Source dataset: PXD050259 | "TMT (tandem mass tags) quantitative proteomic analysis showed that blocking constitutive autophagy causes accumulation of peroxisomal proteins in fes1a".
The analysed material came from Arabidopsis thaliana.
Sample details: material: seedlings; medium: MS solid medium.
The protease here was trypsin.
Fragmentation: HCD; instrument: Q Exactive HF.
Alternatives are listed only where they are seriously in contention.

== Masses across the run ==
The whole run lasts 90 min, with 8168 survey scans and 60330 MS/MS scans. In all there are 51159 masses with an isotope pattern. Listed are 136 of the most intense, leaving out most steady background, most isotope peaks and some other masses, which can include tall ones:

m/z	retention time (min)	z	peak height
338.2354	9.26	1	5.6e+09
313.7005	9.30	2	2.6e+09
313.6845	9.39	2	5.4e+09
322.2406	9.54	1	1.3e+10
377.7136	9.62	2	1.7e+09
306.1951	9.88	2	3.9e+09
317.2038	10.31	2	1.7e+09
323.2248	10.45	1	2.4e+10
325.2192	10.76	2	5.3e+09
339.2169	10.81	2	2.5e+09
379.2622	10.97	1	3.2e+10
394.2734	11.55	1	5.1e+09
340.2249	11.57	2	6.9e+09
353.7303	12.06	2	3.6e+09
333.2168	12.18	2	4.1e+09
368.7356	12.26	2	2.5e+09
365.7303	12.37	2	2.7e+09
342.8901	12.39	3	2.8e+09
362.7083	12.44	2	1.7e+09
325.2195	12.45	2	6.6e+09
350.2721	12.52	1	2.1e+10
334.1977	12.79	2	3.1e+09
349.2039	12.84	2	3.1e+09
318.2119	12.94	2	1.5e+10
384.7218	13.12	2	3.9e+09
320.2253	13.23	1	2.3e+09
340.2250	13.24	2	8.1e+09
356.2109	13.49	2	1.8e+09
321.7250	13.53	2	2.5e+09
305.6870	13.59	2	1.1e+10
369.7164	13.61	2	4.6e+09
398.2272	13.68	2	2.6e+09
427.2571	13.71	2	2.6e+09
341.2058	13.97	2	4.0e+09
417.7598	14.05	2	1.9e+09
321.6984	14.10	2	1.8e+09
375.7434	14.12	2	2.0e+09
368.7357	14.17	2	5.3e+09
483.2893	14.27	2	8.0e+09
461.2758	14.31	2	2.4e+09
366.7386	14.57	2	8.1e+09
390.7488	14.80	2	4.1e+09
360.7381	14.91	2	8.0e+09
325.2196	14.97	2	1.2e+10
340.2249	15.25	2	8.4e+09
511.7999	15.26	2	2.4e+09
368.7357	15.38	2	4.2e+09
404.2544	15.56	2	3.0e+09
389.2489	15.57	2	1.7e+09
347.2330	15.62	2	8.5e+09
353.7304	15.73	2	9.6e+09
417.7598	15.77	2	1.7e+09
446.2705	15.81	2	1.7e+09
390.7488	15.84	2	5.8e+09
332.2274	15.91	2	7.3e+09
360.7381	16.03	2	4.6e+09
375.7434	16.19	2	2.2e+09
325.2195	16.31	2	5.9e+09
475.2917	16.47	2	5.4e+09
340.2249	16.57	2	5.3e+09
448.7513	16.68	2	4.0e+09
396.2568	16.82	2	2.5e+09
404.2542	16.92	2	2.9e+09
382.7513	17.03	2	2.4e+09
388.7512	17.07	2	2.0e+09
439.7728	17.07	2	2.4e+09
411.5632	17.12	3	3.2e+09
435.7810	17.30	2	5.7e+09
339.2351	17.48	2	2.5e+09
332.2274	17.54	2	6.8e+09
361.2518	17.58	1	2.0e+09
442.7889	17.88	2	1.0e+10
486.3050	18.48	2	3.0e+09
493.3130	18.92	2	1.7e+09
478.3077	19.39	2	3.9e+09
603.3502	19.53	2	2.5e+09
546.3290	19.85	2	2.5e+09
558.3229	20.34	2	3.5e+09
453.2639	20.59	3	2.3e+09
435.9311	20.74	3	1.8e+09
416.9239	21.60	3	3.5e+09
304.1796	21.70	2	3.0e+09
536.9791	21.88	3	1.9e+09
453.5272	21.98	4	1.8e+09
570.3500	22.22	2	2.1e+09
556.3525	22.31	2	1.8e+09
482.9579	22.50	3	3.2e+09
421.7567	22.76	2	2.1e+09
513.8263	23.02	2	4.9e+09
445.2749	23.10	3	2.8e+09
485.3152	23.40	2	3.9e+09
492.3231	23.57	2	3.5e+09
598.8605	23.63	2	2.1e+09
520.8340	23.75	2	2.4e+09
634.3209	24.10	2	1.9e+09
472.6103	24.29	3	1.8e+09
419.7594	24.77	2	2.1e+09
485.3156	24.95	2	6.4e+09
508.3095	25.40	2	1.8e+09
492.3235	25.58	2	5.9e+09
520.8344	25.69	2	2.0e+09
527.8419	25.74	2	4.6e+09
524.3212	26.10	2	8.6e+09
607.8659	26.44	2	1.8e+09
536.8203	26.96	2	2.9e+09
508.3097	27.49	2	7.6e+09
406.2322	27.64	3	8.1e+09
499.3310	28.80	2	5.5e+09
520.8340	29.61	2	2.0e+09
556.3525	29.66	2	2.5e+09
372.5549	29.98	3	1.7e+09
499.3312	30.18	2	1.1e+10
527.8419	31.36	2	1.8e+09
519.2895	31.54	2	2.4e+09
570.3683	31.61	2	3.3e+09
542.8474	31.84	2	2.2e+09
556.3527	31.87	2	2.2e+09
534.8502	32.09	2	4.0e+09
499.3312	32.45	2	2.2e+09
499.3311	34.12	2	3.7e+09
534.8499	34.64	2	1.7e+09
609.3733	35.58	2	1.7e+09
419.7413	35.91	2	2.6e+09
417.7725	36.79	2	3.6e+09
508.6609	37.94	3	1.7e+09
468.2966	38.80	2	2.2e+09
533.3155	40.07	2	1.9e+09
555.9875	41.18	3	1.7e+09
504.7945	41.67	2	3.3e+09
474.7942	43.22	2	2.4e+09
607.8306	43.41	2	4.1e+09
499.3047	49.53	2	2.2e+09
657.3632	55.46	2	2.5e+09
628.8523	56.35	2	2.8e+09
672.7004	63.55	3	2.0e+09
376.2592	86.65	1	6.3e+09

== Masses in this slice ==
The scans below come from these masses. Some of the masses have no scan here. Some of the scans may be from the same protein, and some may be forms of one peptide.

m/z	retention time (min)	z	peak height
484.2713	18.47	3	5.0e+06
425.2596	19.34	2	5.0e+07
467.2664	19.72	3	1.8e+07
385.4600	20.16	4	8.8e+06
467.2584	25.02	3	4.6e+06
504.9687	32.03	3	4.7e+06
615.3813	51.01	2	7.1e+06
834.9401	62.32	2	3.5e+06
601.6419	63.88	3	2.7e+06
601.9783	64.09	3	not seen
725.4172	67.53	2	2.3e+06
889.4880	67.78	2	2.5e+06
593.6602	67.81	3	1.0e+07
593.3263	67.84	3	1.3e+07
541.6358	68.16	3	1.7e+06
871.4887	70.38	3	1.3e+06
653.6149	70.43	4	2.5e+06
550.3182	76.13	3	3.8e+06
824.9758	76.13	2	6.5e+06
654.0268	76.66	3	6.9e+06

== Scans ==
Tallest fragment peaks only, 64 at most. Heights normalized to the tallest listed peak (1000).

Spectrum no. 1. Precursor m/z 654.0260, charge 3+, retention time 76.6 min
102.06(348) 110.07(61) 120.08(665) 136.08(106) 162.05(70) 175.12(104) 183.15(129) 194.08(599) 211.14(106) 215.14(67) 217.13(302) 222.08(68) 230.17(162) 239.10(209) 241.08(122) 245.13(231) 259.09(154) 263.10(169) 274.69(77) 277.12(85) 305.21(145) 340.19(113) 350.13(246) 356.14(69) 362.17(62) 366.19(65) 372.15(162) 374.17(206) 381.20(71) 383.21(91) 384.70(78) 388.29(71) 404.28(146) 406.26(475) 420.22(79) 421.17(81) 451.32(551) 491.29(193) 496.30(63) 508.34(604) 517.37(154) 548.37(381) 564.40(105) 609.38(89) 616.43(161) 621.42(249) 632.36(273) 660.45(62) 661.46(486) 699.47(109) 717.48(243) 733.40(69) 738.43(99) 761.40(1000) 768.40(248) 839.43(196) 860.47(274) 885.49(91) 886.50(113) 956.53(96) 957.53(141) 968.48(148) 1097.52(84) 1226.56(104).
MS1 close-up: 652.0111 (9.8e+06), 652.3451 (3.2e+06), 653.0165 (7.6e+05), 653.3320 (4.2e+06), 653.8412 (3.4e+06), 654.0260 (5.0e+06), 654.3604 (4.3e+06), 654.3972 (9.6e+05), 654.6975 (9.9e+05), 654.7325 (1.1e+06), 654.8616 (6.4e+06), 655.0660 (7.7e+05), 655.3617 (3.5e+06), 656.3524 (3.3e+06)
Peptide: [TMTpro]-WYNAEEEILGK[TMTpro]
Probability: 99%
Protein: Xylose isomerase (XYLA, Q9FKK7)
Labelled peaks: 451.32 -> y1, 508.34 -> y2, 621.42 -> y3, 491.29 -> b1, 768.40 -> b3, 839.43 -> b4, 968.48 -> b5, 1097.52 -> b6, 1226.56 -> b7, 717.48 -> y4-NH3, 102.06 -> Imm-E, 136.08 -> Imm-Y, 305.21 -> whole tag

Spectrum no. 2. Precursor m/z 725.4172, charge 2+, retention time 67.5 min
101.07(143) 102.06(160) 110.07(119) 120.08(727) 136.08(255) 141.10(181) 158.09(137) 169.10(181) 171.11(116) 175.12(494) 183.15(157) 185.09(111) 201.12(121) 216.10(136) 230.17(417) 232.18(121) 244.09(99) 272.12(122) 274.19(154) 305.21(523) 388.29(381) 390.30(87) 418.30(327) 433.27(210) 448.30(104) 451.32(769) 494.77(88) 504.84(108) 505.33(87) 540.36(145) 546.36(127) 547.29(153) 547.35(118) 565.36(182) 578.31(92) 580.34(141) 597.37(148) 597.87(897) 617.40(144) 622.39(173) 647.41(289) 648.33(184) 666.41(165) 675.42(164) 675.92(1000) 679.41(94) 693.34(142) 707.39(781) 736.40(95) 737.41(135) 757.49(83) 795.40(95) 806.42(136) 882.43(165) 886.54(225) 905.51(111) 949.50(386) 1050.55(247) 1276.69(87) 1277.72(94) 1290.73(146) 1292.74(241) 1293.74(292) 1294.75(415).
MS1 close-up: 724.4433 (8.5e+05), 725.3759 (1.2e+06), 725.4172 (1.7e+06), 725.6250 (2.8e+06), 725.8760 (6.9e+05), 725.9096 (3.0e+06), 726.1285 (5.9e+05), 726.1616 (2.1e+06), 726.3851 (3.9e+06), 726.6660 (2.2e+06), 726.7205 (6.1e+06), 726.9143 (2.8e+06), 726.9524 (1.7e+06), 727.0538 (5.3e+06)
Peptide: [TMTpro]-GSDELVSLGLR
Probability: 90%
Protein: Uncharacterized protein (C24_LOCUS7997, A0A5S9WZ03)
Labelled peaks: 175.12 -> y1, 757.49 -> y7, 886.54 -> y8, 693.34 -> b4, 806.42 -> b5, 158.09 -> y1-NH3, 102.06 -> Imm-E, 305.21 -> whole tag

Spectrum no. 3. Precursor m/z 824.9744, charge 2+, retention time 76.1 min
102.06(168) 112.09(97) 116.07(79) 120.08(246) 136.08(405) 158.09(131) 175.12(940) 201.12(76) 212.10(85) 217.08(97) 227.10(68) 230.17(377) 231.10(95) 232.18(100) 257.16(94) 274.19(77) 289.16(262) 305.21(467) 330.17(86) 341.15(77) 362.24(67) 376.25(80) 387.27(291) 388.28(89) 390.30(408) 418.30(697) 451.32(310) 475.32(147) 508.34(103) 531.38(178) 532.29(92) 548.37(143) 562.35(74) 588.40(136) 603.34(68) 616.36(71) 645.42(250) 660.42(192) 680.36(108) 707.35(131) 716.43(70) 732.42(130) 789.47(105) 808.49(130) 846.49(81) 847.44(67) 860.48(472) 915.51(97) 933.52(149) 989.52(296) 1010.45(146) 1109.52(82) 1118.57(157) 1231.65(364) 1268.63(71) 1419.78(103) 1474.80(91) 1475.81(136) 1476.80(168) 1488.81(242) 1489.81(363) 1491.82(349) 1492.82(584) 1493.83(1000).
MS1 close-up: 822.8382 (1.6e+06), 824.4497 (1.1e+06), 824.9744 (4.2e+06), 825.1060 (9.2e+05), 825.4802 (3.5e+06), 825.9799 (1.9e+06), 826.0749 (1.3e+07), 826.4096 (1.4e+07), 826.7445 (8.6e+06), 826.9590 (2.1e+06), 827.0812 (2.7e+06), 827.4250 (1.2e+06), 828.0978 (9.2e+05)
Peptide: [TMTpro]-ILEEGSLSELVR
Probability: 99%
Protein: Xylose isomerase (XYLA, Q9FKK7)
Labelled peaks: 175.12 -> y1, 274.19 -> y2, 387.27 -> y3, 603.34 -> y5, 716.43 -> y6, 860.48 -> y8, 989.52 -> y9, 1118.57 -> y10, 1231.65 -> y11, 418.30 -> b1, 531.38 -> b2, 660.42 -> b3, 789.47 -> b4, 846.49 -> b5, 933.52 -> b6, 158.09 -> y1-NH3, 257.16 -> y2-NH3, 915.51 -> b6-H2O, 390.30 -> a1, 330.17 -> int(LSE), 102.06 -> Imm-E, 112.09 -> Imm-R-NH3, 305.21 -> whole tag

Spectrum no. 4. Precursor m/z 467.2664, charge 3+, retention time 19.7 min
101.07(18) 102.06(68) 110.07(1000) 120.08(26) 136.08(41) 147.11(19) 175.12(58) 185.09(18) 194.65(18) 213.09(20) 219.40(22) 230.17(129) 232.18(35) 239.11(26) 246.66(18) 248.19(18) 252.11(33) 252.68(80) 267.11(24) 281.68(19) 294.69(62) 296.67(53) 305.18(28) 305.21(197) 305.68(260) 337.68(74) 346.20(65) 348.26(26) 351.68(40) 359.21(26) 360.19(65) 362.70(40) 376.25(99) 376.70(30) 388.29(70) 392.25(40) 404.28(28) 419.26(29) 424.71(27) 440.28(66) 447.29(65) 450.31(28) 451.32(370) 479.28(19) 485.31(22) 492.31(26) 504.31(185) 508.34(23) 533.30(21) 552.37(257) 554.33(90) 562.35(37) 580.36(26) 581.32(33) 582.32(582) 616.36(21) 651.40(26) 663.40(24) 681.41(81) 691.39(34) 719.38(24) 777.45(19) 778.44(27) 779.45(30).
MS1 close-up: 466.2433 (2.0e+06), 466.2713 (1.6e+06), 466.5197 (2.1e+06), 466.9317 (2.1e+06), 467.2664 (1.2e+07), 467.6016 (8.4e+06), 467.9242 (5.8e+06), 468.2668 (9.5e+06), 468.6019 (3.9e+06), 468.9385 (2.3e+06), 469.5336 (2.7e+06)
Peptide: [TMTpro]-VGEEETK[TMTpro]
Probability: 50%
Protein: Uncharacterized protein At4g18257 (At4g18257, Q8GWI5) (or a close relative), if the peptide is right
Labelled peaks: 451.32 -> y1, 552.37 -> y2, 681.41 -> y3, 404.28 -> b1, 719.38 -> b4, 663.40 -> y3-H2O, 562.35 -> a3, 691.39 -> a4, 102.06 -> Imm-E, 305.21 -> whole tag

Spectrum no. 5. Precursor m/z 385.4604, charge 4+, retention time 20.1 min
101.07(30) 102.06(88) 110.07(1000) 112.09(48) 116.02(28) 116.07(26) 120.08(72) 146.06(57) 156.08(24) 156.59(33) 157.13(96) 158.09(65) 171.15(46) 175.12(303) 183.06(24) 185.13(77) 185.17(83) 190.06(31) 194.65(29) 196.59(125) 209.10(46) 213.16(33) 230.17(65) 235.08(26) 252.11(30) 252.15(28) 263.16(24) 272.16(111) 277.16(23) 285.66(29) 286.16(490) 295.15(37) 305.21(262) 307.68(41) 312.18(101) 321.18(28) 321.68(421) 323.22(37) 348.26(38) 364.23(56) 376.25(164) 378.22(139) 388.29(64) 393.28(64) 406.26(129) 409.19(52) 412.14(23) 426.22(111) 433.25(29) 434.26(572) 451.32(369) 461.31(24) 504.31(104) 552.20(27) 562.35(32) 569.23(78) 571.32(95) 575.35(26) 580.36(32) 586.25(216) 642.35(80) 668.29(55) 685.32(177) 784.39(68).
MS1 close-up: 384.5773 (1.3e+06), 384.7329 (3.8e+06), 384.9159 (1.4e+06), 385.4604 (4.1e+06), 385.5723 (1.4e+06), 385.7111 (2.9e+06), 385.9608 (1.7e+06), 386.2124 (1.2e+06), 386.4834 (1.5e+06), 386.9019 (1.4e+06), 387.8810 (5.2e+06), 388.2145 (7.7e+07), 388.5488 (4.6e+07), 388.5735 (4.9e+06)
Peptide: [TMTpro]-EHALVVC[Carbamidomethyl]NHR
Probability: 99%
Protein: DNA-directed RNA polymerase subunit (AXX17_At3g52240, A0A178V7U2)
Labelled peaks: 175.12 -> y1, 312.18 -> y2, 156.59 -> y2++, 426.22 -> y3, 586.25 -> y4, 685.32 -> y5, 784.39 -> y6, 434.26 -> b1, 571.32 -> b2, 286.16 -> b2++, 642.35 -> b3, 321.68 -> b3++, 378.22 -> b4++, 158.09 -> y1-NH3, 295.15 -> y2-NH3, 409.19 -> y3-NH3, 569.23 -> y4-NH3, 668.29 -> y5-NH3, 277.16 -> b2-H2O++, 406.26 -> a1, 157.13 -> int(AL-CO), 185.13 -> int(AL), 185.17 -> int(LV-CO), 209.10 -> int(HA), 213.16 -> int(LV), 252.11 -> int(NH), 412.14 -> int(C[Carbamidomethyl]NH), 102.06 -> Imm-E, 110.07 -> Imm-H, 112.09 -> Imm-R-NH3, 305.21 -> whole tag

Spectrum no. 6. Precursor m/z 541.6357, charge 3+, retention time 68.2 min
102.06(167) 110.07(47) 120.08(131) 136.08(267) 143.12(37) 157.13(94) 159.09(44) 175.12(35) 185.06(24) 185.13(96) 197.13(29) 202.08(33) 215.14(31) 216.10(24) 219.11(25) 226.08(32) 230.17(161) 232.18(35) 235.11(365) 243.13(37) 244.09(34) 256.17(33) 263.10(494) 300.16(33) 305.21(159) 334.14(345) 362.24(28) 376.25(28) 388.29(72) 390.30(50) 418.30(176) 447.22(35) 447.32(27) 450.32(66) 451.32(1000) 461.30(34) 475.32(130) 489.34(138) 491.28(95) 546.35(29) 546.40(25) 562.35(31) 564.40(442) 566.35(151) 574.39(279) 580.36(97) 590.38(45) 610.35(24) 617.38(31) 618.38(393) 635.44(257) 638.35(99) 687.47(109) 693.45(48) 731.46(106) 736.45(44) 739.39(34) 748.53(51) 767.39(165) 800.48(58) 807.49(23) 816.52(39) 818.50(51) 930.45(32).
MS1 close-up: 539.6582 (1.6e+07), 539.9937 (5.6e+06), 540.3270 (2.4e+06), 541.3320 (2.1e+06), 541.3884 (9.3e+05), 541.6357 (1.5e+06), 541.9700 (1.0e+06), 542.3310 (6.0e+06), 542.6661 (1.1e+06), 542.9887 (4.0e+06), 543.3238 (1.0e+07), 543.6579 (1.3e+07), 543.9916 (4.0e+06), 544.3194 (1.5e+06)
Peptide: [TMTpro]-ADFEYLEK[TMTpro]
Probability: 99%
Protein: Xylose isomerase (XYLA, Q9FKK7)
Labelled peaks: 451.32 -> y1, 580.36 -> y2, 693.45 -> y3, 376.25 -> b1, 491.28 -> b2, 638.35 -> b3, 767.39 -> b4, 930.45 -> b5, 562.35 -> y2-H2O, 610.35 -> a3, 739.39 -> a4, 102.06 -> Imm-E, 120.08 -> Imm-F, 136.08 -> Imm-Y, 305.21 -> whole tag

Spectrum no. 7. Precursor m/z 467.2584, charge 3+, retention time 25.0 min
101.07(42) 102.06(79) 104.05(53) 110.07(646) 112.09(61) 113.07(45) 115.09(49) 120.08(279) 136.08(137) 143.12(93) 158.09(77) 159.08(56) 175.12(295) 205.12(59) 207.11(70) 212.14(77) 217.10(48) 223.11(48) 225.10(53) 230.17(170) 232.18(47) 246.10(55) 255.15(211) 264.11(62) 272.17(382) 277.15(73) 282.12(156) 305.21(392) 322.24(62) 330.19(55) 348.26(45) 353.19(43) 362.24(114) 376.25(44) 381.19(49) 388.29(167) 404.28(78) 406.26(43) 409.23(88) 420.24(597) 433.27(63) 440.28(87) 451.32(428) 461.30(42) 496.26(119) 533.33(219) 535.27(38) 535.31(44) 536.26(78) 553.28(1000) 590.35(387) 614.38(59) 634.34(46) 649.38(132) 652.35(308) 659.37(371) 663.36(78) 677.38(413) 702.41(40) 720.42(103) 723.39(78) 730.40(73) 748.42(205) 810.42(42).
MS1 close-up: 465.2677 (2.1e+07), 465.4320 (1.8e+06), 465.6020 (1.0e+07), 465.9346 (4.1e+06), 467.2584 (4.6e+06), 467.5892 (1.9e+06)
Peptide: [TMTpro]-DLGSAVGSHPR
Probability: 99%
Protein: Uncharacterized protein (C24_LOCUS7997, A0A5S9WZ03)
Labelled peaks: 175.12 -> y1, 272.17 -> y2, 409.23 -> y3, 205.12 -> y3++, 496.26 -> y4, 553.28 -> y5, 277.15 -> y5++, 652.35 -> y6, 723.39 -> y7, 810.42 -> y8, 420.24 -> b1, 533.33 -> b2, 590.35 -> b3, 677.38 -> b4, 748.42 -> b5, 158.09 -> y1-NH3, 255.15 -> y2-NH3, 535.27 -> y5-H2O, 536.26 -> y5-NH3, 634.34 -> y6-H2O, 353.19 -> y7-H2O++, 659.37 -> b4-H2O, 730.40 -> b5-H2O, 649.38 -> a4, 720.42 -> a5, 159.08 -> int(SA), 225.10 -> int(SH), 264.11 -> int(GSH-H2O), 282.12 -> int(GSH), 381.19 -> int(VGSH), 110.07 -> Imm-H, 112.09 -> Imm-R-NH3, 305.21 -> whole tag

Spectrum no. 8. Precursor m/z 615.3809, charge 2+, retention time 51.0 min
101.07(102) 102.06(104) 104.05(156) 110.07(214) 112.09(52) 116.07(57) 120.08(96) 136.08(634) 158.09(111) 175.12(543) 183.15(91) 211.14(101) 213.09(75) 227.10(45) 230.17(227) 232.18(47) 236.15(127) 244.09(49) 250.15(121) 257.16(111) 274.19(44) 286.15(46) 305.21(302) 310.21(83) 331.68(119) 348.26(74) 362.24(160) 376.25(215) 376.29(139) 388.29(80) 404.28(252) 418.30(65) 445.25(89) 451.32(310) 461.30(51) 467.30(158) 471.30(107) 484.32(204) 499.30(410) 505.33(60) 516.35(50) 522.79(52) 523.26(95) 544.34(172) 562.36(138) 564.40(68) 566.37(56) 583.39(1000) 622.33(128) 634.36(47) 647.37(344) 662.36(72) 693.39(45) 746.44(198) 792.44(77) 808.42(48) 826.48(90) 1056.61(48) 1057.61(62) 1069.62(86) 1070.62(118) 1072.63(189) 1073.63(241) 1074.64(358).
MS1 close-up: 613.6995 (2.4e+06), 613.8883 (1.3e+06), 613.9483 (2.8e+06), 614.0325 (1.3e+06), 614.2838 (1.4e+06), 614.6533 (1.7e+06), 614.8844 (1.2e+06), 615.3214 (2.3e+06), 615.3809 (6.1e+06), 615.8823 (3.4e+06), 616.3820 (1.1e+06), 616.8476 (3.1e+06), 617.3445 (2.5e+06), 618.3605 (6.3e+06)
Peptide: [TMTpro]-VGADVPIVR
Probability: 99%
Protein: Uncharacterized protein (C24_LOCUS7997, A0A5S9WZ03)
Labelled peaks: 175.12 -> y1, 274.19 -> y2, 484.32 -> y4, 583.39 -> y5, 826.48 -> y8, 404.28 -> b1, 461.30 -> b2, 647.37 -> b4, 746.44 -> b5, 158.09 -> y1-NH3, 257.16 -> y2-NH3, 467.30 -> y4-NH3, 566.37 -> y5-NH3, 376.29 -> a1, 244.09 -> int(GAD), 310.21 -> int(VPI), 112.09 -> Imm-R-NH3, 305.21 -> whole tag
Looks chimeric with: [TMTpro]-VTGMDNQGIVGYQR (3+, m/z 614.66): 505.33 -> b2, 523.26 -> y4, 562.36 -> b3, 622.33 -> y5, 693.39 -> b4, 792.44 -> y7, 808.42 -> b5

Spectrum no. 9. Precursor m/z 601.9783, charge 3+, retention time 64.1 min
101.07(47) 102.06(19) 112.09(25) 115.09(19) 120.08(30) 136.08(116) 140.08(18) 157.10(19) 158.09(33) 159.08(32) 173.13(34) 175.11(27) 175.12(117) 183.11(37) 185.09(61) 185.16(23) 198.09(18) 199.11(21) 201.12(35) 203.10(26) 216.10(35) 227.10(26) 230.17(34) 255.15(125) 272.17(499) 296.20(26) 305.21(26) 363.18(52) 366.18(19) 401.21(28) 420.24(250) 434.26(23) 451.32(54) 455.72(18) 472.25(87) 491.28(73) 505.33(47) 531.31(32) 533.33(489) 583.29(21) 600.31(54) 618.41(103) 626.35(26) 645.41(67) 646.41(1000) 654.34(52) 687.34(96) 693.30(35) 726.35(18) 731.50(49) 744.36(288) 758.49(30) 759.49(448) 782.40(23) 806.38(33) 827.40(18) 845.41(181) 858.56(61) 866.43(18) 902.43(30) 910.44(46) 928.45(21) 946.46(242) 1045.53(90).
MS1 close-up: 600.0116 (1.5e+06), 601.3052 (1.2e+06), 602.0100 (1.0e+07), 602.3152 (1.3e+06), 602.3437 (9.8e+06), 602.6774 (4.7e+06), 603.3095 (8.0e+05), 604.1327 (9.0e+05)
Peptide: [TMTpro]-EGYQTLLNTDMGR selected as M+2
Probability: 85%
Protein: Xylose isomerase (XYLA, Q9FKK7)
Labelled peaks: 175.12 -> y1, 363.18 -> y3, 693.30 -> y6, 806.38 -> y7, 434.26 -> b1, 491.28 -> b2, 654.34 -> b3, 782.40 -> b4, 158.09 -> y1-NH3, 902.43 -> y8-NH3, 626.35 -> a3, 101.07 -> Imm-Q, 102.06 -> Imm-E, 112.09 -> Imm-R-NH3, 136.08 -> Imm-Y, 305.21 -> whole tag

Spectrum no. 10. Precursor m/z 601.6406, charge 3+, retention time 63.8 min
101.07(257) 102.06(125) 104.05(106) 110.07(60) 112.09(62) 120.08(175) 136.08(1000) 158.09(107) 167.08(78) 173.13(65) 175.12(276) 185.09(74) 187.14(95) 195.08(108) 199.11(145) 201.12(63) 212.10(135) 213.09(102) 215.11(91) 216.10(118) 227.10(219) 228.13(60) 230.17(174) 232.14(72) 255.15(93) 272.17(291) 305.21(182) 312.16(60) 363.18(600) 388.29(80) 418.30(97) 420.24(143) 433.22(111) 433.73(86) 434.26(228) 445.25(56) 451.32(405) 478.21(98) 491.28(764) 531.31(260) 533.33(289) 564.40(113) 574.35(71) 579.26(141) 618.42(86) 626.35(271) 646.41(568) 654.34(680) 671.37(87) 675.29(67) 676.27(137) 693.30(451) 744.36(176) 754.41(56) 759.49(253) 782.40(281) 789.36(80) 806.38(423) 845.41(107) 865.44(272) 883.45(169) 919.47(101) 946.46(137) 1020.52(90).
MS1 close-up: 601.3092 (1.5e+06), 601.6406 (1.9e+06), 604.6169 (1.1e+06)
Peptide: [TMTpro]-EGYQTLLNTDMGR selected as M+1
Probability: 99%
Protein: Xylose isomerase (XYLA, Q9FKK7)
Labelled peaks: 175.12 -> y1, 232.14 -> y2, 363.18 -> y3, 478.21 -> y4, 579.26 -> y5, 693.30 -> y6, 806.38 -> y7, 919.47 -> y8, 1020.52 -> y9, 434.26 -> b1, 491.28 -> b2, 654.34 -> b3, 782.40 -> b4, 883.45 -> b5, 158.09 -> y1-NH3, 215.11 -> y2-NH3, 675.29 -> y6-H2O, 676.27 -> y6-NH3, 789.36 -> y7-NH3, 865.44 -> b5-H2O, 626.35 -> a3, 754.41 -> a4, 216.10 -> int(NT), 228.13 -> int(LN), 101.07 -> Imm-Q, 102.06 -> Imm-E, 104.05 -> Imm-M, 112.09 -> Imm-R-NH3, 136.08 -> Imm-Y, 305.21 -> whole tag

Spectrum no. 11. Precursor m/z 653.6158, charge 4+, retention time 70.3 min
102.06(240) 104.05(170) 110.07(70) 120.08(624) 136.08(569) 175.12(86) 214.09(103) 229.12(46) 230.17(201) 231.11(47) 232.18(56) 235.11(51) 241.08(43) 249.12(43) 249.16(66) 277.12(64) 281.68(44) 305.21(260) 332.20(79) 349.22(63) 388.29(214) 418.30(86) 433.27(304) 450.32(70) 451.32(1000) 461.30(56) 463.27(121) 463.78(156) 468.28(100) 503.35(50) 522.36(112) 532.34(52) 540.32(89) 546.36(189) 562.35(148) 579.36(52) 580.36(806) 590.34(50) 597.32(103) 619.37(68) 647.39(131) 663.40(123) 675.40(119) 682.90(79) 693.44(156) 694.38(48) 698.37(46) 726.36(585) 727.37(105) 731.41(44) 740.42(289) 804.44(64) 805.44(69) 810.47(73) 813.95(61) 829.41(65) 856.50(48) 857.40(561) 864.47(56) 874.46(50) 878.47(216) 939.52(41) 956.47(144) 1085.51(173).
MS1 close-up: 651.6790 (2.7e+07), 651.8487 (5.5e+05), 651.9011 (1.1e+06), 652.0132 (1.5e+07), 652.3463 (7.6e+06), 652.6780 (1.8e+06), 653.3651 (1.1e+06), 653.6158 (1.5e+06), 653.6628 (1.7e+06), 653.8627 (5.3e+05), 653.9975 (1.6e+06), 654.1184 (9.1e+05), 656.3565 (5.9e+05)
Compared with scan 6, this peptide measures about 988.55 Da heavier. The peaks in common include that scan's y1, y2 and y3.
Peptide: [TMTpro]-QIEEGK[TMTpro]ADFEYLEK[TMTpro]
Probability: 99%
Protein: Xylose isomerase (XYLA, Q9FKK7)
Labelled peaks: 451.32 -> y1, 580.36 -> y2, 693.44 -> y3, 856.50 -> y4, 433.27 -> b1, 546.36 -> b2, 675.40 -> b3, 804.44 -> b4, 647.39 -> b6++, 682.90 -> b7++, 740.42 -> b8++, 813.95 -> b9++, 878.47 -> b10++, 562.35 -> y2-H2O, 281.68 -> y2-H2O++, 731.41 -> b8-H2O++, 805.44 -> b9-NH3++, 249.12 -> int(FE-CO), 277.12 -> int(FE), 619.37 -> int(EGK[TMTpro]), 102.06 -> Imm-E, 120.08 -> Imm-F, 136.08 -> Imm-Y, 305.21 -> whole tag

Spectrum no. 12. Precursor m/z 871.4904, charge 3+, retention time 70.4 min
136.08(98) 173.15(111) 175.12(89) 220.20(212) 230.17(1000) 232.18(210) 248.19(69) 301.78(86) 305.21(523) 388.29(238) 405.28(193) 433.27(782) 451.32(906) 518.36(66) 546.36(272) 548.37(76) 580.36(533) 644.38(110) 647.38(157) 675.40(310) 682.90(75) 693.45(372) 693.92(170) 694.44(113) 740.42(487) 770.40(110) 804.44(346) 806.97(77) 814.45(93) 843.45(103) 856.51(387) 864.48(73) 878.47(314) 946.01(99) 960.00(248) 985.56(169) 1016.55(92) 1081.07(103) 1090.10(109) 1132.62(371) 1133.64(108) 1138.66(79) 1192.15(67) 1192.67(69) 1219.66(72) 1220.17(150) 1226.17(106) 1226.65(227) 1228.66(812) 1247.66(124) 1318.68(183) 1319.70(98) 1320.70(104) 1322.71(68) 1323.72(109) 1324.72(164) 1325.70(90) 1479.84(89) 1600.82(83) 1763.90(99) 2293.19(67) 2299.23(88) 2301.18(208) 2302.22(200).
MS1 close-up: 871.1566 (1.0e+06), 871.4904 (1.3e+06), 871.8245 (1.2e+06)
Peptide: [TMTpro]-QIEEGK[TMTpro]ADFEYLEK[TMTpro] selected as M+1
Probability: 99%
Protein: Xylose isomerase (XYLA, Q9FKK7)
Labelled peaks: 451.32 -> y1, 580.36 -> y2, 693.45 -> y3, 856.51 -> y4, 985.56 -> y5, 1132.62 -> y6, 1247.66 -> y7, 1318.68 -> y8, 1090.10 -> y13++, 433.27 -> b1, 546.36 -> b2, 675.40 -> b3, 804.44 -> b4, 647.38 -> b6++, 682.90 -> b7++, 1479.84 -> b8, 740.42 -> b8++, 878.47 -> b10++, 960.00 -> b11++, 1016.55 -> b12++, 1081.07 -> b13++, 843.45 -> b5-H2O, 405.28 -> a1, 518.36 -> a2, 136.08 -> Imm-Y, 305.21 -> whole tag

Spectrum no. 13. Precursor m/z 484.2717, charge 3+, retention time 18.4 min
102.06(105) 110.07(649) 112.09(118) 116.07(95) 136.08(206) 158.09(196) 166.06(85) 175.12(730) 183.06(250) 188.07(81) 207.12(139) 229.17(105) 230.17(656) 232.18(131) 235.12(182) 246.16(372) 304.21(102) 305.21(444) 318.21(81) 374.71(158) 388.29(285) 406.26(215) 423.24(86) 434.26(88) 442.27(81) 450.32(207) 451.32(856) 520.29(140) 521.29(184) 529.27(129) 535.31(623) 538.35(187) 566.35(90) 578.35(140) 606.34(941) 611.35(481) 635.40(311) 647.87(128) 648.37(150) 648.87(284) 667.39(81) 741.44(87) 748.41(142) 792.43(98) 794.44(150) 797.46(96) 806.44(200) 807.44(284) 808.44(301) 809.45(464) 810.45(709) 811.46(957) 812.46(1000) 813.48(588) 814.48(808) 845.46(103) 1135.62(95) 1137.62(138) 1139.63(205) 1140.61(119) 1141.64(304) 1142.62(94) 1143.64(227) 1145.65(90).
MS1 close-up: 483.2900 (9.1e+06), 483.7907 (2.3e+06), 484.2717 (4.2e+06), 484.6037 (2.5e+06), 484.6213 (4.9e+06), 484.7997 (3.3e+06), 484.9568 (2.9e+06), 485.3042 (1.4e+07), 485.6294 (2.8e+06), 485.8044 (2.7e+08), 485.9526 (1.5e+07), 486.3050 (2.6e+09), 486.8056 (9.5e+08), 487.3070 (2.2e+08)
Peptide: [TMTpro]-TEAPHC[Carbamidomethyl]K[TMTpro]
Probability: 99%
Protein: Uncharacterized protein (C24_LOCUS7997, A0A5S9WZ03)
Labelled peaks: 451.32 -> y1, 611.35 -> y2, 748.41 -> y3, 374.71 -> y3++, 845.46 -> y4, 423.24 -> y4++, 406.26 -> b1, 535.31 -> b2, 606.34 -> b3, 578.35 -> a3, 102.06 -> Imm-E, 110.07 -> Imm-H, 305.21 -> whole tag

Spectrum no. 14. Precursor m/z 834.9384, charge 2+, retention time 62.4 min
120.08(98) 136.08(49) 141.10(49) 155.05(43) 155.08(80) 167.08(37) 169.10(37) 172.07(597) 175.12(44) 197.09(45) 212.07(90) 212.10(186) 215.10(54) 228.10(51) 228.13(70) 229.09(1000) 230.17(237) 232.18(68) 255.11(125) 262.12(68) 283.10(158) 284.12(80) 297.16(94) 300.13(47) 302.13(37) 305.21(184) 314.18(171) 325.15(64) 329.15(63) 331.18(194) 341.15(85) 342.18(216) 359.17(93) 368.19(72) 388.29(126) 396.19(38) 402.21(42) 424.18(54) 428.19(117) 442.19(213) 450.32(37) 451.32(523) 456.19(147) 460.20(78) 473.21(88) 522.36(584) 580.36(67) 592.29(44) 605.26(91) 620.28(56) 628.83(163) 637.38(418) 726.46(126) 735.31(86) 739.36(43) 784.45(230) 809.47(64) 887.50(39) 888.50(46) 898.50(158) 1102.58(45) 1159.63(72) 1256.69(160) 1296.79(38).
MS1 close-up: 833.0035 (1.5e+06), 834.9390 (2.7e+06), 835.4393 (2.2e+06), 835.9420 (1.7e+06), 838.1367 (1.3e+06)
Peptide: NGGIAPGGFNFDAK[TMTpro]
Probability: 99%
Protein: Xylose isomerase (XYLA, Q9FKK7)
Labelled peaks: 451.32 -> y1, 522.36 -> y2, 637.38 -> y3, 784.45 -> y4, 898.50 -> y5, 1102.58 -> y7, 628.83 -> y9++, 172.07 -> b2, 229.09 -> b3, 342.18 -> b4, 155.05 -> b2-NH3, 212.07 -> b3-NH3, 325.15 -> b4-NH3, 396.19 -> b5-NH3, 314.18 -> a4, 141.10 -> int(AP-CO), 155.08 -> int(PG), 169.10 -> int(AP), 212.10 -> int(PGG), 228.13 -> int(GGI), 262.12 -> int(FN), 359.17 -> int(PGGF), 473.21 -> int(PGGFN), 620.28 -> int(PGGFNF), 120.08 -> Imm-F, 305.21 -> whole tag

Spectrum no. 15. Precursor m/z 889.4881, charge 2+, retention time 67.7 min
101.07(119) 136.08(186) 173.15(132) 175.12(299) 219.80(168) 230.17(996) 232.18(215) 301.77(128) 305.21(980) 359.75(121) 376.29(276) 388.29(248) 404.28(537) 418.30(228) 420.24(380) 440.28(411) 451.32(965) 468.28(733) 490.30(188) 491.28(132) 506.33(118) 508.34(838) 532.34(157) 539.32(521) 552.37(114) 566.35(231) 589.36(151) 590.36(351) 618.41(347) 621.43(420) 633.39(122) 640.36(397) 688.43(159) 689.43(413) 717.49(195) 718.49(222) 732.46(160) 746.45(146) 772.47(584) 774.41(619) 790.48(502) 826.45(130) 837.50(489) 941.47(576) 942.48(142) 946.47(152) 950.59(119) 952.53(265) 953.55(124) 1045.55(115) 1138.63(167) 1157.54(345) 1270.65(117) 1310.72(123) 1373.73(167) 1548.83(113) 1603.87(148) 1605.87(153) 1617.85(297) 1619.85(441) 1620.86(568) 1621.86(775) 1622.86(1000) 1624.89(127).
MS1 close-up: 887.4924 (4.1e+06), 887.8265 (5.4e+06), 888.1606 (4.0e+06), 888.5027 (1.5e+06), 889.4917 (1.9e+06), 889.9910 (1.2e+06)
Peptide: [TMTpro]-YATWDSELGK[TMTpro]
Probability: 99%
Protein: Xylose isomerase (XYLA, Q9FKK7)
Labelled peaks: 451.32 -> y1, 508.34 -> y2, 621.43 -> y3, 837.50 -> y5, 952.53 -> y6, 468.28 -> b1, 539.32 -> b2, 640.36 -> b3, 826.45 -> b4, 941.47 -> b5, 1157.54 -> b7, 732.46 -> y4-H2O, 440.28 -> a1, 136.08 -> Imm-Y, 305.21 -> whole tag

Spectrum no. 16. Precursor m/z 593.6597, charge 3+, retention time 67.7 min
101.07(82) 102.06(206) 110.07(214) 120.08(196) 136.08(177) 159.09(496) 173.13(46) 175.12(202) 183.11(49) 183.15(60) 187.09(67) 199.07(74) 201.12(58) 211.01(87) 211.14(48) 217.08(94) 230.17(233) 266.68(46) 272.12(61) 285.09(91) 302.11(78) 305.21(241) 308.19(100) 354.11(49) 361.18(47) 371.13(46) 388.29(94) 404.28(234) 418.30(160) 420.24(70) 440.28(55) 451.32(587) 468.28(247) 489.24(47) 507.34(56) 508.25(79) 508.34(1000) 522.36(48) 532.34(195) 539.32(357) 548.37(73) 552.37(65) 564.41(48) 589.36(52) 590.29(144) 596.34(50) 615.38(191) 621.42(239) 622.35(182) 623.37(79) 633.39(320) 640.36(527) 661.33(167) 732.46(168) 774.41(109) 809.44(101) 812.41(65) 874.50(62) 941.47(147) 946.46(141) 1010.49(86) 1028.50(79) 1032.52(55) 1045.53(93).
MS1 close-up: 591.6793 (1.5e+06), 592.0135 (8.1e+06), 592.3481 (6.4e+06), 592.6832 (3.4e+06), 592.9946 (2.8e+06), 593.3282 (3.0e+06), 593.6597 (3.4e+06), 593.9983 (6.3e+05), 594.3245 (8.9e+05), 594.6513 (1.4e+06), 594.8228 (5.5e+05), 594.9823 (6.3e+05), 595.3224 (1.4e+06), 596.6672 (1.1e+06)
Peptide: [TMTpro]-YATWDSELGK[TMTpro] selected as M+1
Probability: 99%
Protein: Xylose isomerase (XYLA, Q9FKK7)
Labelled peaks: 451.32 -> y1, 508.34 -> y2, 621.42 -> y3, 468.28 -> b1, 539.32 -> b2, 640.36 -> b3, 941.47 -> b5, 1028.50 -> b6, 732.46 -> y4-H2O, 622.35 -> b3-H2O, 1010.49 -> b6-H2O, 440.28 -> a1, 199.07 -> int(SE-H2O), 217.08 -> int(SE), 302.11 -> int(WD), 102.06 -> Imm-E, 136.08 -> Imm-Y, 159.09 -> Imm-W, 305.21 -> whole tag

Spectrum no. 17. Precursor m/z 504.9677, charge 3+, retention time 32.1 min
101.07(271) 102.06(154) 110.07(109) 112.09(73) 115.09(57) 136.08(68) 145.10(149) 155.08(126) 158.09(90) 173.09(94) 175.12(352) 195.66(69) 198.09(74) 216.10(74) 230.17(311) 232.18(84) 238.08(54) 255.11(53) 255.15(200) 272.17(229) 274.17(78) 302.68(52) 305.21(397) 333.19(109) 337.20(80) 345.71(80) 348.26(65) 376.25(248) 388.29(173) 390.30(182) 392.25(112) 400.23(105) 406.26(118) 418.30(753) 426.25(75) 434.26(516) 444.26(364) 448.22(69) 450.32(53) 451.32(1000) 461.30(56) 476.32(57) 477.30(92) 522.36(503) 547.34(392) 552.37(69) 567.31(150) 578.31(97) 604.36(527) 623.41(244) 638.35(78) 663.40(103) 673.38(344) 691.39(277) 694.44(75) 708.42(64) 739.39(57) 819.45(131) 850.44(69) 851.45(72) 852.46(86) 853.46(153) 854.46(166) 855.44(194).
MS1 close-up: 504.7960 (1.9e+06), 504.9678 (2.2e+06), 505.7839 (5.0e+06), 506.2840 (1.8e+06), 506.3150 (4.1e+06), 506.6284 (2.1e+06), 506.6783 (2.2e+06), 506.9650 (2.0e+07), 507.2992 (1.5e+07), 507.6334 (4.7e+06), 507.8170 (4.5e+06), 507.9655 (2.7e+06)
Peptide: [TMTpro]-IEGSQATAK[TMTpro]
Probability: 99%
Protein: hypothetical protein (AT9943_LOCUS10370, A0A7G2EKQ1)
Labelled peaks: 451.32 -> y1, 522.36 -> y2, 623.41 -> y3, 694.44 -> y4, 418.30 -> b1, 547.34 -> b2, 604.36 -> b3, 691.39 -> b4, 819.45 -> b5, 673.38 -> b4-H2O, 390.30 -> a1, 663.40 -> a4, 101.07 -> Imm-Q, 102.06 -> Imm-E, 305.21 -> whole tag

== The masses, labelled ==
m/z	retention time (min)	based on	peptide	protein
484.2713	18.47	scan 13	[TMTpro]-TEAPHC[Carbamidomethyl]K[TMTpro]	Uncharacterized protein (A0A5S9WZ03)
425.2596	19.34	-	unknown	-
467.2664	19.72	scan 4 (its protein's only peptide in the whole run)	[TMTpro]-VGEEETK[TMTpro] (only a guess)	At4g18257 (or a close relative), if the peptide is right (rests on one peptide)
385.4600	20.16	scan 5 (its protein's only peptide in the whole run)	[TMTpro]-EHALVVC[Carbamidomethyl]NHR	DNA-directed RNA polymerase subunit (A0A178V7U2) (rests on one peptide)
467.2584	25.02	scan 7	[TMTpro]-DLGSAVGSHPR	Uncharacterized protein (A0A5S9WZ03)
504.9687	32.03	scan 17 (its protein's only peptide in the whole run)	[TMTpro]-IEGSQATAK[TMTpro]	hypothetical protein (A0A7G2EKQ1) (rests on one peptide)
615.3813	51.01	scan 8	[TMTpro]-VGADVPIVR	Uncharacterized protein (A0A5S9WZ03)
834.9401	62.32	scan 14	NGGIAPGGFNFDAK[TMTpro]	XYLA
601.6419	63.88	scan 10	[TMTpro]-EGYQTLLNTDMGR selected as M+1	XYLA
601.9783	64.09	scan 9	[TMTpro]-EGYQTLLNTDMGR selected as M+2	XYLA
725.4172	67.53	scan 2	[TMTpro]-GSDELVSLGLR	Uncharacterized protein (A0A5S9WZ03)
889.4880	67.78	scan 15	[TMTpro]-YATWDSELGK[TMTpro]	XYLA
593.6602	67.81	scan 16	[TMTpro]-YATWDSELGK[TMTpro] selected as M+1	XYLA
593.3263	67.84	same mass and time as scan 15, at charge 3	[TMTpro]-YATWDSELGK[TMTpro]	XYLA
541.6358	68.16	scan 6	[TMTpro]-ADFEYLEK[TMTpro]	XYLA
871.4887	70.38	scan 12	[TMTpro]-QIEEGK[TMTpro]ADFEYLEK[TMTpro] selected as M+1	XYLA
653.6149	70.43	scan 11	[TMTpro]-QIEEGK[TMTpro]ADFEYLEK[TMTpro]	XYLA
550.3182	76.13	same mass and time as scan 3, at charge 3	[TMTpro]-ILEEGSLSELVR	XYLA
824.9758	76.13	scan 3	[TMTpro]-ILEEGSLSELVR	XYLA
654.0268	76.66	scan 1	[TMTpro]-WYNAEEEILGK[TMTpro]	XYLA

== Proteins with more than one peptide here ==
- Scans 1, 3, 6, 9, 10, 11, 12, 14, 15 and 16: 7 peptides of Xylose isomerase (XYLA, Q9FKK7). These scans cover residues 67-77, 233-245, 369-382, 414-425 and 428-451 of its 477 residues.
- Scans 2, 7, 8 and 13: 4 peptides of Uncharacterized protein (C24_LOCUS7997, A0A5S9WZ03). These scans cover residues 765-775, 2280-2290, 3167-3173 and 3485-3493 of its 3858 residues.